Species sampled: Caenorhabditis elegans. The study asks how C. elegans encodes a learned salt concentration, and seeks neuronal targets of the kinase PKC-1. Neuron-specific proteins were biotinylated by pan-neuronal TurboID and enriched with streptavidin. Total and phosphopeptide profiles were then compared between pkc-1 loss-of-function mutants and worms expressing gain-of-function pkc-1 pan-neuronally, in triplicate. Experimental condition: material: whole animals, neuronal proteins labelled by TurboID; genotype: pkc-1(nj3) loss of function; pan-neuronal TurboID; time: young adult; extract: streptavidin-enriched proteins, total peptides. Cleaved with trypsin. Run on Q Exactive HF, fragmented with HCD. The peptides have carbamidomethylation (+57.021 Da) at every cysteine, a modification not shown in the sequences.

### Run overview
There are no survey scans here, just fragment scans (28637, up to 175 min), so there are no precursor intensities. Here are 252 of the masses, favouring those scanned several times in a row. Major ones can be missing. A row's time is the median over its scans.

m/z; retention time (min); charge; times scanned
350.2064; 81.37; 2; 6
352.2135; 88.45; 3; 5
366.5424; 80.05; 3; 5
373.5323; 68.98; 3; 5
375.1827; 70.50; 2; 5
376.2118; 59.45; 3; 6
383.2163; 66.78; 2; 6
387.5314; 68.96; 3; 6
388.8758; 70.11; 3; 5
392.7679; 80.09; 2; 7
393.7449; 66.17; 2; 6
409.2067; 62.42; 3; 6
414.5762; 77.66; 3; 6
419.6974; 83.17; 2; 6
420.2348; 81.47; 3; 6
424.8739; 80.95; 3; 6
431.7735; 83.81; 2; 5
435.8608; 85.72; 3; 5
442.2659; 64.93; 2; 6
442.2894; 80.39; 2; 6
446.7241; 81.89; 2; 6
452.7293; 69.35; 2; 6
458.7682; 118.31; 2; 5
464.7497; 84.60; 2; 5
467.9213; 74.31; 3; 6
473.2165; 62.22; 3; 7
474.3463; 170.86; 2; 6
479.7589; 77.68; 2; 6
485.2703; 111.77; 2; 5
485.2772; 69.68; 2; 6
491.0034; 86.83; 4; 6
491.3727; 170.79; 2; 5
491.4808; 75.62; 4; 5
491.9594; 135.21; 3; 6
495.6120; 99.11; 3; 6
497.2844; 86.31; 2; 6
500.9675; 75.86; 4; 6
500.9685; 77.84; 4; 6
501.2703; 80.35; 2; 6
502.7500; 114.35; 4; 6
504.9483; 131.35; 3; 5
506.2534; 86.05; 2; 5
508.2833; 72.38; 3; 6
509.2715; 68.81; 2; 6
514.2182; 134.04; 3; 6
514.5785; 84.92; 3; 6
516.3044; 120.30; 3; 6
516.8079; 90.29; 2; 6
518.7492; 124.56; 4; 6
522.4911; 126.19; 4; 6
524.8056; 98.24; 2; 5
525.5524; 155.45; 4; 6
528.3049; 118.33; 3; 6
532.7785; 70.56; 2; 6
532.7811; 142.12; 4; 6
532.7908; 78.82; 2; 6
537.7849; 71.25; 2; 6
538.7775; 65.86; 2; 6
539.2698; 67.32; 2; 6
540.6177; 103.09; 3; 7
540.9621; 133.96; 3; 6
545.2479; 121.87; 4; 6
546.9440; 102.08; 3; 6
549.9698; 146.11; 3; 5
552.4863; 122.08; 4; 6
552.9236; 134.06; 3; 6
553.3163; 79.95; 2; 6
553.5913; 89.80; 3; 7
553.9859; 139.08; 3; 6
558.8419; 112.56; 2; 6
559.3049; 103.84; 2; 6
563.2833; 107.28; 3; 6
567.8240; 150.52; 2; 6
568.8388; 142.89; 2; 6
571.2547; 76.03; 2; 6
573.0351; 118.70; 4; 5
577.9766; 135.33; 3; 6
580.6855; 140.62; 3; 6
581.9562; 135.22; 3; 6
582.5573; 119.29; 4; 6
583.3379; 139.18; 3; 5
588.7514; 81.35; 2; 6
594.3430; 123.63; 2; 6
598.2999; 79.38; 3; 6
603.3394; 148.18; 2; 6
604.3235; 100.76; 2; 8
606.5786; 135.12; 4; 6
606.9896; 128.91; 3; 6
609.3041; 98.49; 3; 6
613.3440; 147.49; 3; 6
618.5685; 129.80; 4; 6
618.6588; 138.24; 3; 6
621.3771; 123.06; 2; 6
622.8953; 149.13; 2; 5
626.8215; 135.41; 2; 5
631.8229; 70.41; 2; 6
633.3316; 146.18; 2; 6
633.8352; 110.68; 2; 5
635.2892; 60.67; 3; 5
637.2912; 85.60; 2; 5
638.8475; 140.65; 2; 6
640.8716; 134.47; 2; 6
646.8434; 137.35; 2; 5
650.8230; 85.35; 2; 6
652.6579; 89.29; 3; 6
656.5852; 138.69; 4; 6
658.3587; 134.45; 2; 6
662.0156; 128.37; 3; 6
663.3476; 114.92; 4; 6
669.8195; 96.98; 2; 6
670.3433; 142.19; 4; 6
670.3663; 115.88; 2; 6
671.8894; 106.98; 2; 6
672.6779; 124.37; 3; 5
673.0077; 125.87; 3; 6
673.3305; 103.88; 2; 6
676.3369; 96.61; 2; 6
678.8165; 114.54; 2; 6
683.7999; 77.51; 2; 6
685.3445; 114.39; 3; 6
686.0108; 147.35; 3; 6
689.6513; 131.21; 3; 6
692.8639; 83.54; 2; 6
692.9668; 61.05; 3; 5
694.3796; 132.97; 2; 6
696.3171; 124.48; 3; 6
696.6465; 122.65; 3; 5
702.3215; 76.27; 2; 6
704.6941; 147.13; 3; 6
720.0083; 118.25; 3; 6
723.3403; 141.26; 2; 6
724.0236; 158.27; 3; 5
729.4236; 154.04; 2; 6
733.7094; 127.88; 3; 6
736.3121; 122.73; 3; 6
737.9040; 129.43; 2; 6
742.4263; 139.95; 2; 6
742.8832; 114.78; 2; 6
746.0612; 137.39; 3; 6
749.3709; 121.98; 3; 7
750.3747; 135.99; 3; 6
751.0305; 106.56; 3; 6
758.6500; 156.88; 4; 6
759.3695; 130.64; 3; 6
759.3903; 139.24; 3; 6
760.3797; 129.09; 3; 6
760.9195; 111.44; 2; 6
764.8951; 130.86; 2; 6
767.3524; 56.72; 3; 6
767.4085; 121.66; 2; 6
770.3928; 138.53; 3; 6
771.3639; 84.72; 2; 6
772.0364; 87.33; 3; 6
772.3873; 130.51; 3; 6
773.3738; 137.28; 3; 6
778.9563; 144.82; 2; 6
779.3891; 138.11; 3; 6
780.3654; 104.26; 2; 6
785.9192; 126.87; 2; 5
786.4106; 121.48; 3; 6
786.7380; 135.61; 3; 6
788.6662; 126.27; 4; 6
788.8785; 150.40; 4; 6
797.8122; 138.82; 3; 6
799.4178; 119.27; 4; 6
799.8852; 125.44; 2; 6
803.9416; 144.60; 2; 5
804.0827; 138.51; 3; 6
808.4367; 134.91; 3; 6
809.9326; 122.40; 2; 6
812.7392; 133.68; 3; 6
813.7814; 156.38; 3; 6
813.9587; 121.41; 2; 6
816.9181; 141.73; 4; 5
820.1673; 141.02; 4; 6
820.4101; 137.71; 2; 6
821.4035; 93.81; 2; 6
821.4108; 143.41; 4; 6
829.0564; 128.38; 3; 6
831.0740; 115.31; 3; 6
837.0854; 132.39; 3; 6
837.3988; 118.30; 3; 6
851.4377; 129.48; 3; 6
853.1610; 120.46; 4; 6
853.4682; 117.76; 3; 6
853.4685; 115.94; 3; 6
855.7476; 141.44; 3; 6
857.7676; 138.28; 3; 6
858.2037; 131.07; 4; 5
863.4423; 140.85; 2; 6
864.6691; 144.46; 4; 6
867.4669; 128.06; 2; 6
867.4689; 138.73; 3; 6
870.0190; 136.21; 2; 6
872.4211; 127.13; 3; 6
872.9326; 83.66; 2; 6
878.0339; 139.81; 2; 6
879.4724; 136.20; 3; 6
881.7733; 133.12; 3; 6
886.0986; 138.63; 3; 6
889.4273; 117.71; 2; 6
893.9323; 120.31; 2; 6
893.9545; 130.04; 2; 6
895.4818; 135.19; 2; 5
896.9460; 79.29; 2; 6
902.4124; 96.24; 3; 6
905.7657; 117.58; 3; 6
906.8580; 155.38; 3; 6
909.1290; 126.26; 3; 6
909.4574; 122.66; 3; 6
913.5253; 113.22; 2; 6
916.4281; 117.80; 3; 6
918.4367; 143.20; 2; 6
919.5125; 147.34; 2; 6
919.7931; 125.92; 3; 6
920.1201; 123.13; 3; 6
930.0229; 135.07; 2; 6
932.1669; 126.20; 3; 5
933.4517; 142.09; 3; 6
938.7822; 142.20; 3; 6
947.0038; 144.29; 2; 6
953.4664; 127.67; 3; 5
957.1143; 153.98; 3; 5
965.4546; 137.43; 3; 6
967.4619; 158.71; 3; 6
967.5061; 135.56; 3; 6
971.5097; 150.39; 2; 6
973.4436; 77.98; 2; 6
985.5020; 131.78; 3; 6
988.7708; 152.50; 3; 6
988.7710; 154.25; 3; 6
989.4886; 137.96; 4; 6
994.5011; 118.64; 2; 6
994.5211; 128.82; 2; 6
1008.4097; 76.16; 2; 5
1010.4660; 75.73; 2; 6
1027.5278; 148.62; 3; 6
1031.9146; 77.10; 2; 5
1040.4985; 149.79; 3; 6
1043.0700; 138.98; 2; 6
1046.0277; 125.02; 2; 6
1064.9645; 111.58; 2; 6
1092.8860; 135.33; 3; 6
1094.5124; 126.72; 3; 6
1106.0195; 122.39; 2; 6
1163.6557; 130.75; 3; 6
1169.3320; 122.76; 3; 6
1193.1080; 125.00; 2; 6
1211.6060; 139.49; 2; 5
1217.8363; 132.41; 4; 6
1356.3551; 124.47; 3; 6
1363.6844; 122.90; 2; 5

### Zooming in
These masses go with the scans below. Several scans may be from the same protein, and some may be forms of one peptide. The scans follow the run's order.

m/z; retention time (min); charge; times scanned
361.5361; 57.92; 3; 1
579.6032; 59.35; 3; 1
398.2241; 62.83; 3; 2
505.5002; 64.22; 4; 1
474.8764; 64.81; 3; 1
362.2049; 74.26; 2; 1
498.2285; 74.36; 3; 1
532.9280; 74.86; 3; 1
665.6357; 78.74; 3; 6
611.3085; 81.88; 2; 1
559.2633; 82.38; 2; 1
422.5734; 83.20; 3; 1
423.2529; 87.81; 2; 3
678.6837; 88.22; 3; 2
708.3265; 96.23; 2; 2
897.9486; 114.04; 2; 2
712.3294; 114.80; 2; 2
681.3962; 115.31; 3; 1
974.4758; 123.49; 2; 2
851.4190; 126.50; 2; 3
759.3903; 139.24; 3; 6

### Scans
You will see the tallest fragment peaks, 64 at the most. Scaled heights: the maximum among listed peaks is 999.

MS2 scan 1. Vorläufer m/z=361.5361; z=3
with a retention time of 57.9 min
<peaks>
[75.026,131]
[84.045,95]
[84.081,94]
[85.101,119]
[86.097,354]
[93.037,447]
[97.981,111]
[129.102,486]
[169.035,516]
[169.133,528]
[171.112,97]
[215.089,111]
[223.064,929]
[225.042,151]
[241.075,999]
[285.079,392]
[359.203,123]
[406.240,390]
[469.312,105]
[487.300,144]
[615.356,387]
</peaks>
Matched peaks: y3 = 359.203 | y4 = 487.300 | y5 = 615.356 | y7++ = 406.240 | imm. Q-NH3 = 84.045 | imm. K-NH3 = 84.081
Sequence: DGVPVQKPSR
Confidence: highly likely
From: 10-formyltetrahydrofolate dehydrogenase (alh-3, G5ECV9)

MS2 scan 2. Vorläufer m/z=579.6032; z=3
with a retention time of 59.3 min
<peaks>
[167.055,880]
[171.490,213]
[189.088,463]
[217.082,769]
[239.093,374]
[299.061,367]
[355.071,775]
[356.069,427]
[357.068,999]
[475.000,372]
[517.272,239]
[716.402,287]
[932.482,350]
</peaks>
Matched peaks: y6 = 716.402 | y8 = 932.482 | y9++ = 517.272 | b2 = 217.082 | a2 = 189.088
Sequence: SETGAEETSEQDAVKR
Confidence: highly likely
From: RutC family protein C23G10.2 (C23G10.2, Q10121)

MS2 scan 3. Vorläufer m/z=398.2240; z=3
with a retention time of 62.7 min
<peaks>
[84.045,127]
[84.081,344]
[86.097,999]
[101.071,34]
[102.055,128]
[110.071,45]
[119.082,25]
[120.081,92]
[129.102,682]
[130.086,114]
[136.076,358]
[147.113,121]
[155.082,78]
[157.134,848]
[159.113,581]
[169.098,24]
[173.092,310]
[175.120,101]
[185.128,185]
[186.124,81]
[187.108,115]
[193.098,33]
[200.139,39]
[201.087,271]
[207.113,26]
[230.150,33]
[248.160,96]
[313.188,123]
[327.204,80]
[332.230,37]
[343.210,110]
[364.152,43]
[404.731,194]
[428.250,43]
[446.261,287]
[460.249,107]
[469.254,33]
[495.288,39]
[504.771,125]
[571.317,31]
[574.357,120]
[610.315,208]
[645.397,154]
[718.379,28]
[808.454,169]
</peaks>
Matched peaks: y1 = 147.113 | y2 = 248.160 | y4 = 446.261 | y5 = 574.357 | y6 = 645.397 | y7 = 808.454 | y7++ = 404.731 | y8++ = 469.254 | y9++ = 504.771 | b2 = 185.128 | y1-H2O = 129.102 | y1-NH3 = 130.086 | y2-H2O = 230.150 | y4-H2O = 428.250 | y8-H2O++ = 460.249 | a2 = 157.134 | internal-AE-CO = 173.092 | internal-AK = 200.139 | internal-AE = 201.087 | internal-KPT = 327.204 | internal-AEY = 364.152 | imm. E-H2O = 84.045 | imm. K-NH3 = 84.081 | imm. L/I = 86.097 | imm. E = 102.055 | imm. Y = 136.076
Sequence: ALAEYAKPTTK
Confidence: almost certain
From: Malate dehydrogenase, cytoplasmic (mdh-1, Q9UAV5)

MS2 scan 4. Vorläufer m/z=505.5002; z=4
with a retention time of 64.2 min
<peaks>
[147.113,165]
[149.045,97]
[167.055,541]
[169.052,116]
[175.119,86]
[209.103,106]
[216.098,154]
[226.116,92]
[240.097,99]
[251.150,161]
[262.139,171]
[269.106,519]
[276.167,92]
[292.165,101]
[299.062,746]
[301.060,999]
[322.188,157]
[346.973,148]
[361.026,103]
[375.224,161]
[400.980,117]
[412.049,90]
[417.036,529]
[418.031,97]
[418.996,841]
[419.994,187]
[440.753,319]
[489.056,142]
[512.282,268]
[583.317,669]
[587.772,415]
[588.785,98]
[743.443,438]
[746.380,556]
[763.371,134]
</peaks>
Matched peaks: y1 = 147.113 | y2 = 262.139 | y3 = 375.224 | y4 = 512.282 | y5 = 583.317 | y5++ = 292.165 | y6 = 746.380 | b2 = 216.098 | b11++ = 587.772 | internal-AHL = 322.188
Sequence: TNKKDEETGGNVYAHLDK
Confidence: highly likely
From: Probable coatomer subunit gamma (copg-1, Q22498)

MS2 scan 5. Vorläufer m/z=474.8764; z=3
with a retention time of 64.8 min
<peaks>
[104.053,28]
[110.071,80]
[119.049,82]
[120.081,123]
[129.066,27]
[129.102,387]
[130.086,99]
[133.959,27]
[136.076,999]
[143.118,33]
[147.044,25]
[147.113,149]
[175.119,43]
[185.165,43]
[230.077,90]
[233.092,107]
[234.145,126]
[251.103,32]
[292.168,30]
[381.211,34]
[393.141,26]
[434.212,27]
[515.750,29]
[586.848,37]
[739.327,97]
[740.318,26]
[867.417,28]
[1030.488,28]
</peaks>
Matched peaks: y1 = 147.113 | y2 = 234.145 | y3 = 381.211 | y6 = 739.327 | y7 = 867.417 | y7++ = 434.212 | y8 = 1030.488 | y8++ = 515.750 | b3 = 393.141 | y1-H2O = 129.102 | y1-NH3 = 130.086 | internal-ND = 230.077 | internal-YK = 292.168 | imm. F = 120.081 | imm. Y = 136.076
Sequence: YNDYKNDEFSK
Confidence: almost certain
From: Putative phospholipase B-like 2 (F09B12.3, O62146)

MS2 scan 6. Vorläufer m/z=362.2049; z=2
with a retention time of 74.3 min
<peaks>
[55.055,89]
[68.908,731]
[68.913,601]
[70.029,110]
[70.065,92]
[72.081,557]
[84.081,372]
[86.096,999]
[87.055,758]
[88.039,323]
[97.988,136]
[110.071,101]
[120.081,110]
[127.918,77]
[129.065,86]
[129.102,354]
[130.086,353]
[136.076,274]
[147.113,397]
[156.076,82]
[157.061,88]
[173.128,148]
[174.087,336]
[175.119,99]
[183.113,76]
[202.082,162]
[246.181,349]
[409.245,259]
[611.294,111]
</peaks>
Matched peaks: -
Sequence: no confident match

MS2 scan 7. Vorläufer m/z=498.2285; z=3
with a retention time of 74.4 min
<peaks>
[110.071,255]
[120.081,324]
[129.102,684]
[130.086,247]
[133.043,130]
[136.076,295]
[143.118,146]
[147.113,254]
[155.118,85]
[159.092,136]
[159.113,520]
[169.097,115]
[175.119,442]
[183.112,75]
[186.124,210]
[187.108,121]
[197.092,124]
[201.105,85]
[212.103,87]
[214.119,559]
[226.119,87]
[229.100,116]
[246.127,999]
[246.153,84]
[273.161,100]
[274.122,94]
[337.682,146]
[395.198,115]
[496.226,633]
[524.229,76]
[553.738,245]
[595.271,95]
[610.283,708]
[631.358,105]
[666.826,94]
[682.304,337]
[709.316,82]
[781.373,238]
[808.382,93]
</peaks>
Matched peaks: y1 = 175.119 | y4++ = 273.161 | y5++ = 337.682 | y6++ = 395.198 | y8++ = 496.226 | y9++ = 553.738 | y10++ = 610.283 | y11++ = 666.826 | b2 = 274.122 | a1 = 133.043 | a2 = 246.127
Sequence: CLLDSDDEVRDR
Confidence: almost certain
From: Probable coatomer subunit gamma (copg-1, Q22498)

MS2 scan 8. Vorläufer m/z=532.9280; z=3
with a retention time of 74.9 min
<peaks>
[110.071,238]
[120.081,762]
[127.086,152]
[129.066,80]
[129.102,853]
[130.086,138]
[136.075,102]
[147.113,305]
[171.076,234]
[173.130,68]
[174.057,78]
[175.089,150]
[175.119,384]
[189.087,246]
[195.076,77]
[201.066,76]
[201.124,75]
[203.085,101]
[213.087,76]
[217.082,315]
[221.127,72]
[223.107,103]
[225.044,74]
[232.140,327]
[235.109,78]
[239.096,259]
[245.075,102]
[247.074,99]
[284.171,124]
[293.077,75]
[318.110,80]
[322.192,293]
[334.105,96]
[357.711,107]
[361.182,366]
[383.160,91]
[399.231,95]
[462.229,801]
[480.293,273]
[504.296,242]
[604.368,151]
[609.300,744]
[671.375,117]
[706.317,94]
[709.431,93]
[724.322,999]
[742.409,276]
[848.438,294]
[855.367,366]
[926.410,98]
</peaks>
Matched peaks: y1 = 175.119 | y2 = 232.140 | y3 = 361.182 | y4 = 462.229 | y5 = 609.300 | y6 = 724.322 | y7 = 855.367 | y8 = 926.410 | b2++ = 129.102 | b6 = 671.375 | b7 = 742.409 | y4-NH3++ = 223.107 | y6-H2O = 706.317 | internal-AM-CO = 175.089 | internal-AM = 203.085 | internal-MD = 247.074 | internal-AMD = 318.110 | imm. F = 120.081
Sequence: KKEEGVAMDFTEGR
Confidence: almost certain
From: Putative complexin-1 (cpx-1, Q9GUM7)

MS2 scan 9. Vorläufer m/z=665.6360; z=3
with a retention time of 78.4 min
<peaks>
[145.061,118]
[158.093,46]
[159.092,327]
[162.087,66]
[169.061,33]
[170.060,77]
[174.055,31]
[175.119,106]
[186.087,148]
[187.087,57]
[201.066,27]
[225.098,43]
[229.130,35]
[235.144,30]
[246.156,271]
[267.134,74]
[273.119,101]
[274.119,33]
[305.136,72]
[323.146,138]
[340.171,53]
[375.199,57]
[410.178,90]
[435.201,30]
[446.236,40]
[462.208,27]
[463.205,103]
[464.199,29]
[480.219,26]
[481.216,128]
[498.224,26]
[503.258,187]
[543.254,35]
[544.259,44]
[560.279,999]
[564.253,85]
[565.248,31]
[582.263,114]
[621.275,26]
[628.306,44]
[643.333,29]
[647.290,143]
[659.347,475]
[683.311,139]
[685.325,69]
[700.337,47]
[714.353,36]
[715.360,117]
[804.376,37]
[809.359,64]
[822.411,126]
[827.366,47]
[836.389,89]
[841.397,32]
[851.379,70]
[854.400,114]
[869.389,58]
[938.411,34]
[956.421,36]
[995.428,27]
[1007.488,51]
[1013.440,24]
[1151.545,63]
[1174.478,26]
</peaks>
Matched peaks: -
Sequence: unknown

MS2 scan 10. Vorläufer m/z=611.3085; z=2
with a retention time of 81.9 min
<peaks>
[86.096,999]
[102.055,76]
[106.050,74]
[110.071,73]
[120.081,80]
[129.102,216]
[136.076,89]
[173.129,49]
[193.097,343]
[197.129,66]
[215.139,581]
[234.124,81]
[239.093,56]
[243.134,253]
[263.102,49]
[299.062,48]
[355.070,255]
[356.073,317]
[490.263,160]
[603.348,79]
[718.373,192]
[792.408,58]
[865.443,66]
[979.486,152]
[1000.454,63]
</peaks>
Matched peaks: y5 = 490.263 | y6 = 603.348 | y7 = 718.373 | y8 = 865.443 | y9 = 979.486 | b2 = 243.134 | y1-H2O = 129.102 | a2 = 215.139 | internal-FD = 263.102 | imm. L/I = 86.096 | imm. E = 102.055 | imm. F = 120.081
Sequence: IENFDISAQGK
Confidence: almost certain
From: ABC transporter domain-containing protein (abcf-1, Q19554)

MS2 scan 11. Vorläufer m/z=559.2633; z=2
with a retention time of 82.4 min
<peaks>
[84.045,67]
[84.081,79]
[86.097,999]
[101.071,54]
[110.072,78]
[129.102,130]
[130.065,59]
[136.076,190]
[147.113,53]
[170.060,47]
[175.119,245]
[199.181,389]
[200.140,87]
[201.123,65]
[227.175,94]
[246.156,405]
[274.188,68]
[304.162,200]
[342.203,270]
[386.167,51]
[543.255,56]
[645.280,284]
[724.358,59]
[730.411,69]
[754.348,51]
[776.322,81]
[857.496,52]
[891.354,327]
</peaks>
Matched peaks: y1 = 175.119 | y2 = 304.162 | y5 = 645.280 | y6 = 776.322 | y7 = 891.354 | b2 = 227.175 | b3 = 342.203 | a2 = 199.181 | imm. E-H2O = 84.045 | imm. L/I = 86.097
Sequence: LLDMPEDER
Confidence: almost certain
From: Obg-like ATPase 1 (ola-1, P91917)

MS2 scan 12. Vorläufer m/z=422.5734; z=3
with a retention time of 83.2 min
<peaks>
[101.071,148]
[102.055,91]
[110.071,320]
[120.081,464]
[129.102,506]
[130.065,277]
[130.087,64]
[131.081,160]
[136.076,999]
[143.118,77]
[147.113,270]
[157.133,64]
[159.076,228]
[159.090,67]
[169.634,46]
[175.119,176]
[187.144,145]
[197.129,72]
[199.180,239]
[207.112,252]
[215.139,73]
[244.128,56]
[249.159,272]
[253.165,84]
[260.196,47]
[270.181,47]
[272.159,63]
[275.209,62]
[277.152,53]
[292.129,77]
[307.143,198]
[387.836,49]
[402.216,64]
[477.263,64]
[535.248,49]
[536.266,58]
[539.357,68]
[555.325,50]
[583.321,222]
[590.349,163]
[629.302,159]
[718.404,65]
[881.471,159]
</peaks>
Matched peaks: y1 = 147.113 | y2 = 275.209 | y4 = 477.263 | y5 = 590.349 | y6 = 718.404 | y7 = 881.471 | b2 = 159.076 | b3 = 272.159 | y1-H2O = 129.102 | y1-NH3 = 130.087 | a2 = 131.081 | imm. Q = 101.071 | imm. Y = 136.076
Sequence: TGLIYQISDKK
Confidence: almost certain
From: Apyrase apy-1 (apy-1, Q19202)

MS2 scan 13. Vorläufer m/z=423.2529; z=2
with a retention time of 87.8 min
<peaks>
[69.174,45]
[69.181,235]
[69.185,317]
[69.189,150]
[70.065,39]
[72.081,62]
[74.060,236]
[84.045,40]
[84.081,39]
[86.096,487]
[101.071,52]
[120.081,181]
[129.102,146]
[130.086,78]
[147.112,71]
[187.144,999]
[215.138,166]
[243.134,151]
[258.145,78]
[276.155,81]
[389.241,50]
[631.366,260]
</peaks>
Matched peaks: y1 = 147.112 | y2 = 276.155 | y3 = 389.241 | y5 = 631.366 | b2 = 215.138 | y1-H2O = 129.102 | y1-NH3 = 130.086 | y2-H2O = 258.145 | a1 = 74.060 | a2 = 187.144 | internal-LE = 243.134 | imm. E-H2O = 84.045 | imm. K-NH3 = 84.081 | imm. L/I = 86.096
Sequence: TLELLEK
Confidence: more likely than not
From: T-complex protein 1 subunit zeta (cct-6, P46550), if the peptide is right

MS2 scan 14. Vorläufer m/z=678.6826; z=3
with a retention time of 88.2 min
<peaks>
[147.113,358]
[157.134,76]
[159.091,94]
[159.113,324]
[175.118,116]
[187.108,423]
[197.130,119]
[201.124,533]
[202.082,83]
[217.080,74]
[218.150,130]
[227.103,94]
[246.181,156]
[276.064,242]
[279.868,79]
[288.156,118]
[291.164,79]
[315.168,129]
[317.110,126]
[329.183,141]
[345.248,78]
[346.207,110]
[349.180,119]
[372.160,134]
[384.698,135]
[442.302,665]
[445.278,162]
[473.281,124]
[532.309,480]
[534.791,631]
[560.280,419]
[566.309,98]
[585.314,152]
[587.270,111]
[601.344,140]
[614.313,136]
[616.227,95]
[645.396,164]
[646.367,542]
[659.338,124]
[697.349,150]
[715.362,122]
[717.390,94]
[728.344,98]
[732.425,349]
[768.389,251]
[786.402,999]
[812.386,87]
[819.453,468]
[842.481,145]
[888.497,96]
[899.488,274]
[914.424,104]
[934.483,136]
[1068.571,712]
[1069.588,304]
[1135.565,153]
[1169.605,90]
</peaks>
Matched peaks: y1 = 147.113 | y2 = 218.150 | y3 = 346.207 | y4 = 445.278 | y5 = 532.309 | y6 = 645.396 | y7 = 732.425 | y8 = 819.453 | y9 = 934.483 | y11 = 1135.565 | b3 = 315.168 | b6 = 614.313 | b7 = 715.362 | b8 = 786.402 | b9 = 899.488 | y2-NH3 = 201.124 | y3-NH3 = 329.183 | b7-H2O = 697.349 | b7-H2O++ = 349.180 | b8-H2O = 768.389 | b8-H2O++ = 384.698 | internal-SV-CO = 159.113 | internal-SV = 187.108 | internal-SN = 202.082 | internal-SSL = 288.156 | internal-SND = 317.110
Sequence: KADADLTAISNDSSLSVQAK
Confidence: almost certain
From: SXP/RAL-2 family protein Ani s 5-like cation-binding domain-containing protein (srlf-1, Q17698)

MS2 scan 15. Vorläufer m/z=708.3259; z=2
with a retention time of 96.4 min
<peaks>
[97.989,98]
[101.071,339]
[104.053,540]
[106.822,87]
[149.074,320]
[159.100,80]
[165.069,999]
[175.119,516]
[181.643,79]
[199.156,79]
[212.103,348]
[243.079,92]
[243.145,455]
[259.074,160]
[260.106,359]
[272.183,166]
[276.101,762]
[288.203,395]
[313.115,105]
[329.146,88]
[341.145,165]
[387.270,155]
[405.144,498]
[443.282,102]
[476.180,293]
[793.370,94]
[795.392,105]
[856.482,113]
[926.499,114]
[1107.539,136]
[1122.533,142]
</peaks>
Matched peaks: -
Sequence: unassigned

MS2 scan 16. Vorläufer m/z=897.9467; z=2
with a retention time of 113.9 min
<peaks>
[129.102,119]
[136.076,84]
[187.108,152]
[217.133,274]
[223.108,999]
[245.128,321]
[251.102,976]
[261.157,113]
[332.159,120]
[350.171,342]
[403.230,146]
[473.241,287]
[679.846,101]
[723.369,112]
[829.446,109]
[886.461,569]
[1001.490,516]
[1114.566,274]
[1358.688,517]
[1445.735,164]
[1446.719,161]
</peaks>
Matched peaks: y2 = 261.157 | y4 = 403.230 | y8 = 829.446 | y9 = 886.461 | y10 = 1001.490 | y11 = 1114.566 | y13 = 1358.688 | y13++ = 679.846 | y14 = 1445.735 | y14++ = 723.369 | b2 = 251.102 | b3 = 350.171 | y1-H2O = 129.102 | b3-H2O = 332.159 | a2 = 223.108 | internal-VS = 187.108 | internal-PF-CO = 217.133 | internal-PF = 245.128 | internal-PFLD = 473.241 | imm. Y = 136.076
Sequence: SYVSPFLDGPSLEAANK
Confidence: almost certain
From: GYF domain-containing protein gyf-1 (gyf-1, Q09237)

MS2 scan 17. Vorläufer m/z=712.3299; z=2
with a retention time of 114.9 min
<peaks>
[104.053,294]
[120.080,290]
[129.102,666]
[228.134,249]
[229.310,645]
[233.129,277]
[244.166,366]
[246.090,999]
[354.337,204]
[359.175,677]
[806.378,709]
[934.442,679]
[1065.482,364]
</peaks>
Matched peaks: y7 = 806.378 | y8 = 934.442 | y9 = 1065.482 | b2 = 246.090 | b3 = 359.175 | internal-NL = 228.134 | imm. M = 104.053
Sequence: MNLMQSVNEAMR
Confidence: highly likely
From: 2-oxoisovalerate dehydrogenase subunit beta, mitochondrial (bckd-1b, Q93619)

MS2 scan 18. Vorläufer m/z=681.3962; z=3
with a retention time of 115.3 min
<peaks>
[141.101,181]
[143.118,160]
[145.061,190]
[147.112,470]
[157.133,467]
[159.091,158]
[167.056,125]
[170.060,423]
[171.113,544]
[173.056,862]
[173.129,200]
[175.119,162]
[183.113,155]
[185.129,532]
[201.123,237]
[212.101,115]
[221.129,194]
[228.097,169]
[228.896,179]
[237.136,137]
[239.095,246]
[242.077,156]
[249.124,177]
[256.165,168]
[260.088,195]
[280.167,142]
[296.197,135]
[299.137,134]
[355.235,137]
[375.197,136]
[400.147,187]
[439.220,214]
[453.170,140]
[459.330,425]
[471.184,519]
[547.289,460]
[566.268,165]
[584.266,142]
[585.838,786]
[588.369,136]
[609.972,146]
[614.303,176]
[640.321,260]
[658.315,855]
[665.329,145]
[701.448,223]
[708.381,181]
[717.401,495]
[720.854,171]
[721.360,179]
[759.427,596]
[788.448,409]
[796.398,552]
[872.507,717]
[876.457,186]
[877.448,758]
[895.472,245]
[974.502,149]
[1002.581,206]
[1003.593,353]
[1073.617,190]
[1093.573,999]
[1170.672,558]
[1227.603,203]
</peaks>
Matched peaks: y1 = 147.112 | y4 = 459.330 | y5 = 588.369 | y6 = 701.448 | y9 = 1002.581 | y10 = 1073.617 | y11 = 1170.672 | y11++ = 585.838 | b7 = 759.427 | b8 = 872.507
Sequence: KITVTTDLPASDVLEALKK
Confidence: highly likely
From: Copper transport protein ATOX1 (cuc-1, G5EE41)

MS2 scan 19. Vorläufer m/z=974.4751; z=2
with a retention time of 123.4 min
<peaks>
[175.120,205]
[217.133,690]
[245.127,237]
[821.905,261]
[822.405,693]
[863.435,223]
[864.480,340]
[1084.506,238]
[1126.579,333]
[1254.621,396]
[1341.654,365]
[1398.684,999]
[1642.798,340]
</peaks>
Matched peaks: y1 = 175.120 | y8 = 864.480 | y10 = 1126.579 | y12 = 1254.621 | y13 = 1341.654 | y14 = 1398.684 | y16 = 1642.798 | y16++ = 821.905 | y17-H2O++ = 863.435 | internal-PF-CO = 217.133 | internal-PF = 245.127
Sequence: GFTPFGSGAFDTTSVTSIR
Confidence: highly likely
From: Lysozyme-like protein 1 (lys-1, O62415)

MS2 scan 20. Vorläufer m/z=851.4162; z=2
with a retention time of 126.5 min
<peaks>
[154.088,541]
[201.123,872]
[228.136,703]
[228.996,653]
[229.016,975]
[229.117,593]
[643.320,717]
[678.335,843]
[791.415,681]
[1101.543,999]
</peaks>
Matched peaks: y5 = 678.335 | y6 = 791.415 | y8 = 1101.543 | b2 = 229.117 | a2 = 201.123 | internal-IN = 228.136
Sequence: DLATEAFYINQNFR
Confidence: highly likely
From: Eukaryotic translation initiation factor 3 subunit D (eif-3.D, P30642)

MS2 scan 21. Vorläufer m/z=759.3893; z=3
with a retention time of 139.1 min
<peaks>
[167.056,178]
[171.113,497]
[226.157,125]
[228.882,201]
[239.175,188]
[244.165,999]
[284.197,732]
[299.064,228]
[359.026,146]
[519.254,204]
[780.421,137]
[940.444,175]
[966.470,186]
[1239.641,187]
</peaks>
Matched peaks: y2 = 244.165 | y6 = 780.421 | y7 = 940.444 | y8++ = 519.254 | b2 = 171.113 | b3 = 284.197 | b11 = 1239.641
Sequence: GLLLSCIRDPNPCIFFEPK
Confidence: highly likely
From: 2-oxoisovalerate dehydrogenase subunit beta, mitochondrial (bckd-1b, Q93619)

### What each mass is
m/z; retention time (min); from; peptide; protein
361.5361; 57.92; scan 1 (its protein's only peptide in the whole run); DGVPVQKPSR; alh-3 (rests on one peptide)
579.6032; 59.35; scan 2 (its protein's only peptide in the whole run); SETGAEETSEQDAVKR; C23G10.2 (rests on one peptide)
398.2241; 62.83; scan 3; ALAEYAKPTTK; mdh-1
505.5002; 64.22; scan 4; TNKKDEETGGNVYAHLDK; copg-1
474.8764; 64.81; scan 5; YNDYKNDEFSK; F09B12.3
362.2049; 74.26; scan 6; no label; -
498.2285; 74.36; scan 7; CLLDSDDEVRDR; copg-1
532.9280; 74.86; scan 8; KKEEGVAMDFTEGR; cpx-1
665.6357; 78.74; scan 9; no label; -
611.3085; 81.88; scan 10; IENFDISAQGK; abcf-1
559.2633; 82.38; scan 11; LLDMPEDER; ola-1
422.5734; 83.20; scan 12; TGLIYQISDKK; apy-1
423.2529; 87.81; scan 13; TLELLEK (uncertain); cct-6, if the peptide is right
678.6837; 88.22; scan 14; KADADLTAISNDSSLSVQAK; srlf-1
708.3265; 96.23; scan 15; no label; -
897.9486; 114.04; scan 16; SYVSPFLDGPSLEAANK; gyf-1
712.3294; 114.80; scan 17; MNLMQSVNEAMR; bckd-1b
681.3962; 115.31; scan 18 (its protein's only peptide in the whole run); KITVTTDLPASDVLEALKK; cuc-1 (rests on one peptide)
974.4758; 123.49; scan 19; GFTPFGSGAFDTTSVTSIR; lys-1
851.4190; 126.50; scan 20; DLATEAFYINQNFR; eif-3.D
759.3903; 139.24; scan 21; GLLLSCIRDPNPCIFFEPK; bckd-1b

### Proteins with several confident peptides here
- Scans 4 and 7: 2 peptides of Probable coatomer subunit gamma (copg-1, Q22498). These scans cover residues 3-20 and 511-522 of its 870 residues.
- Scans 17 and 21: 2 peptides of 2-oxoisovalerate dehydrogenase subunit beta, mitochondrial (bckd-1b, Q93619). These scans cover residues 45-56 and 197-215 of its 366 residues.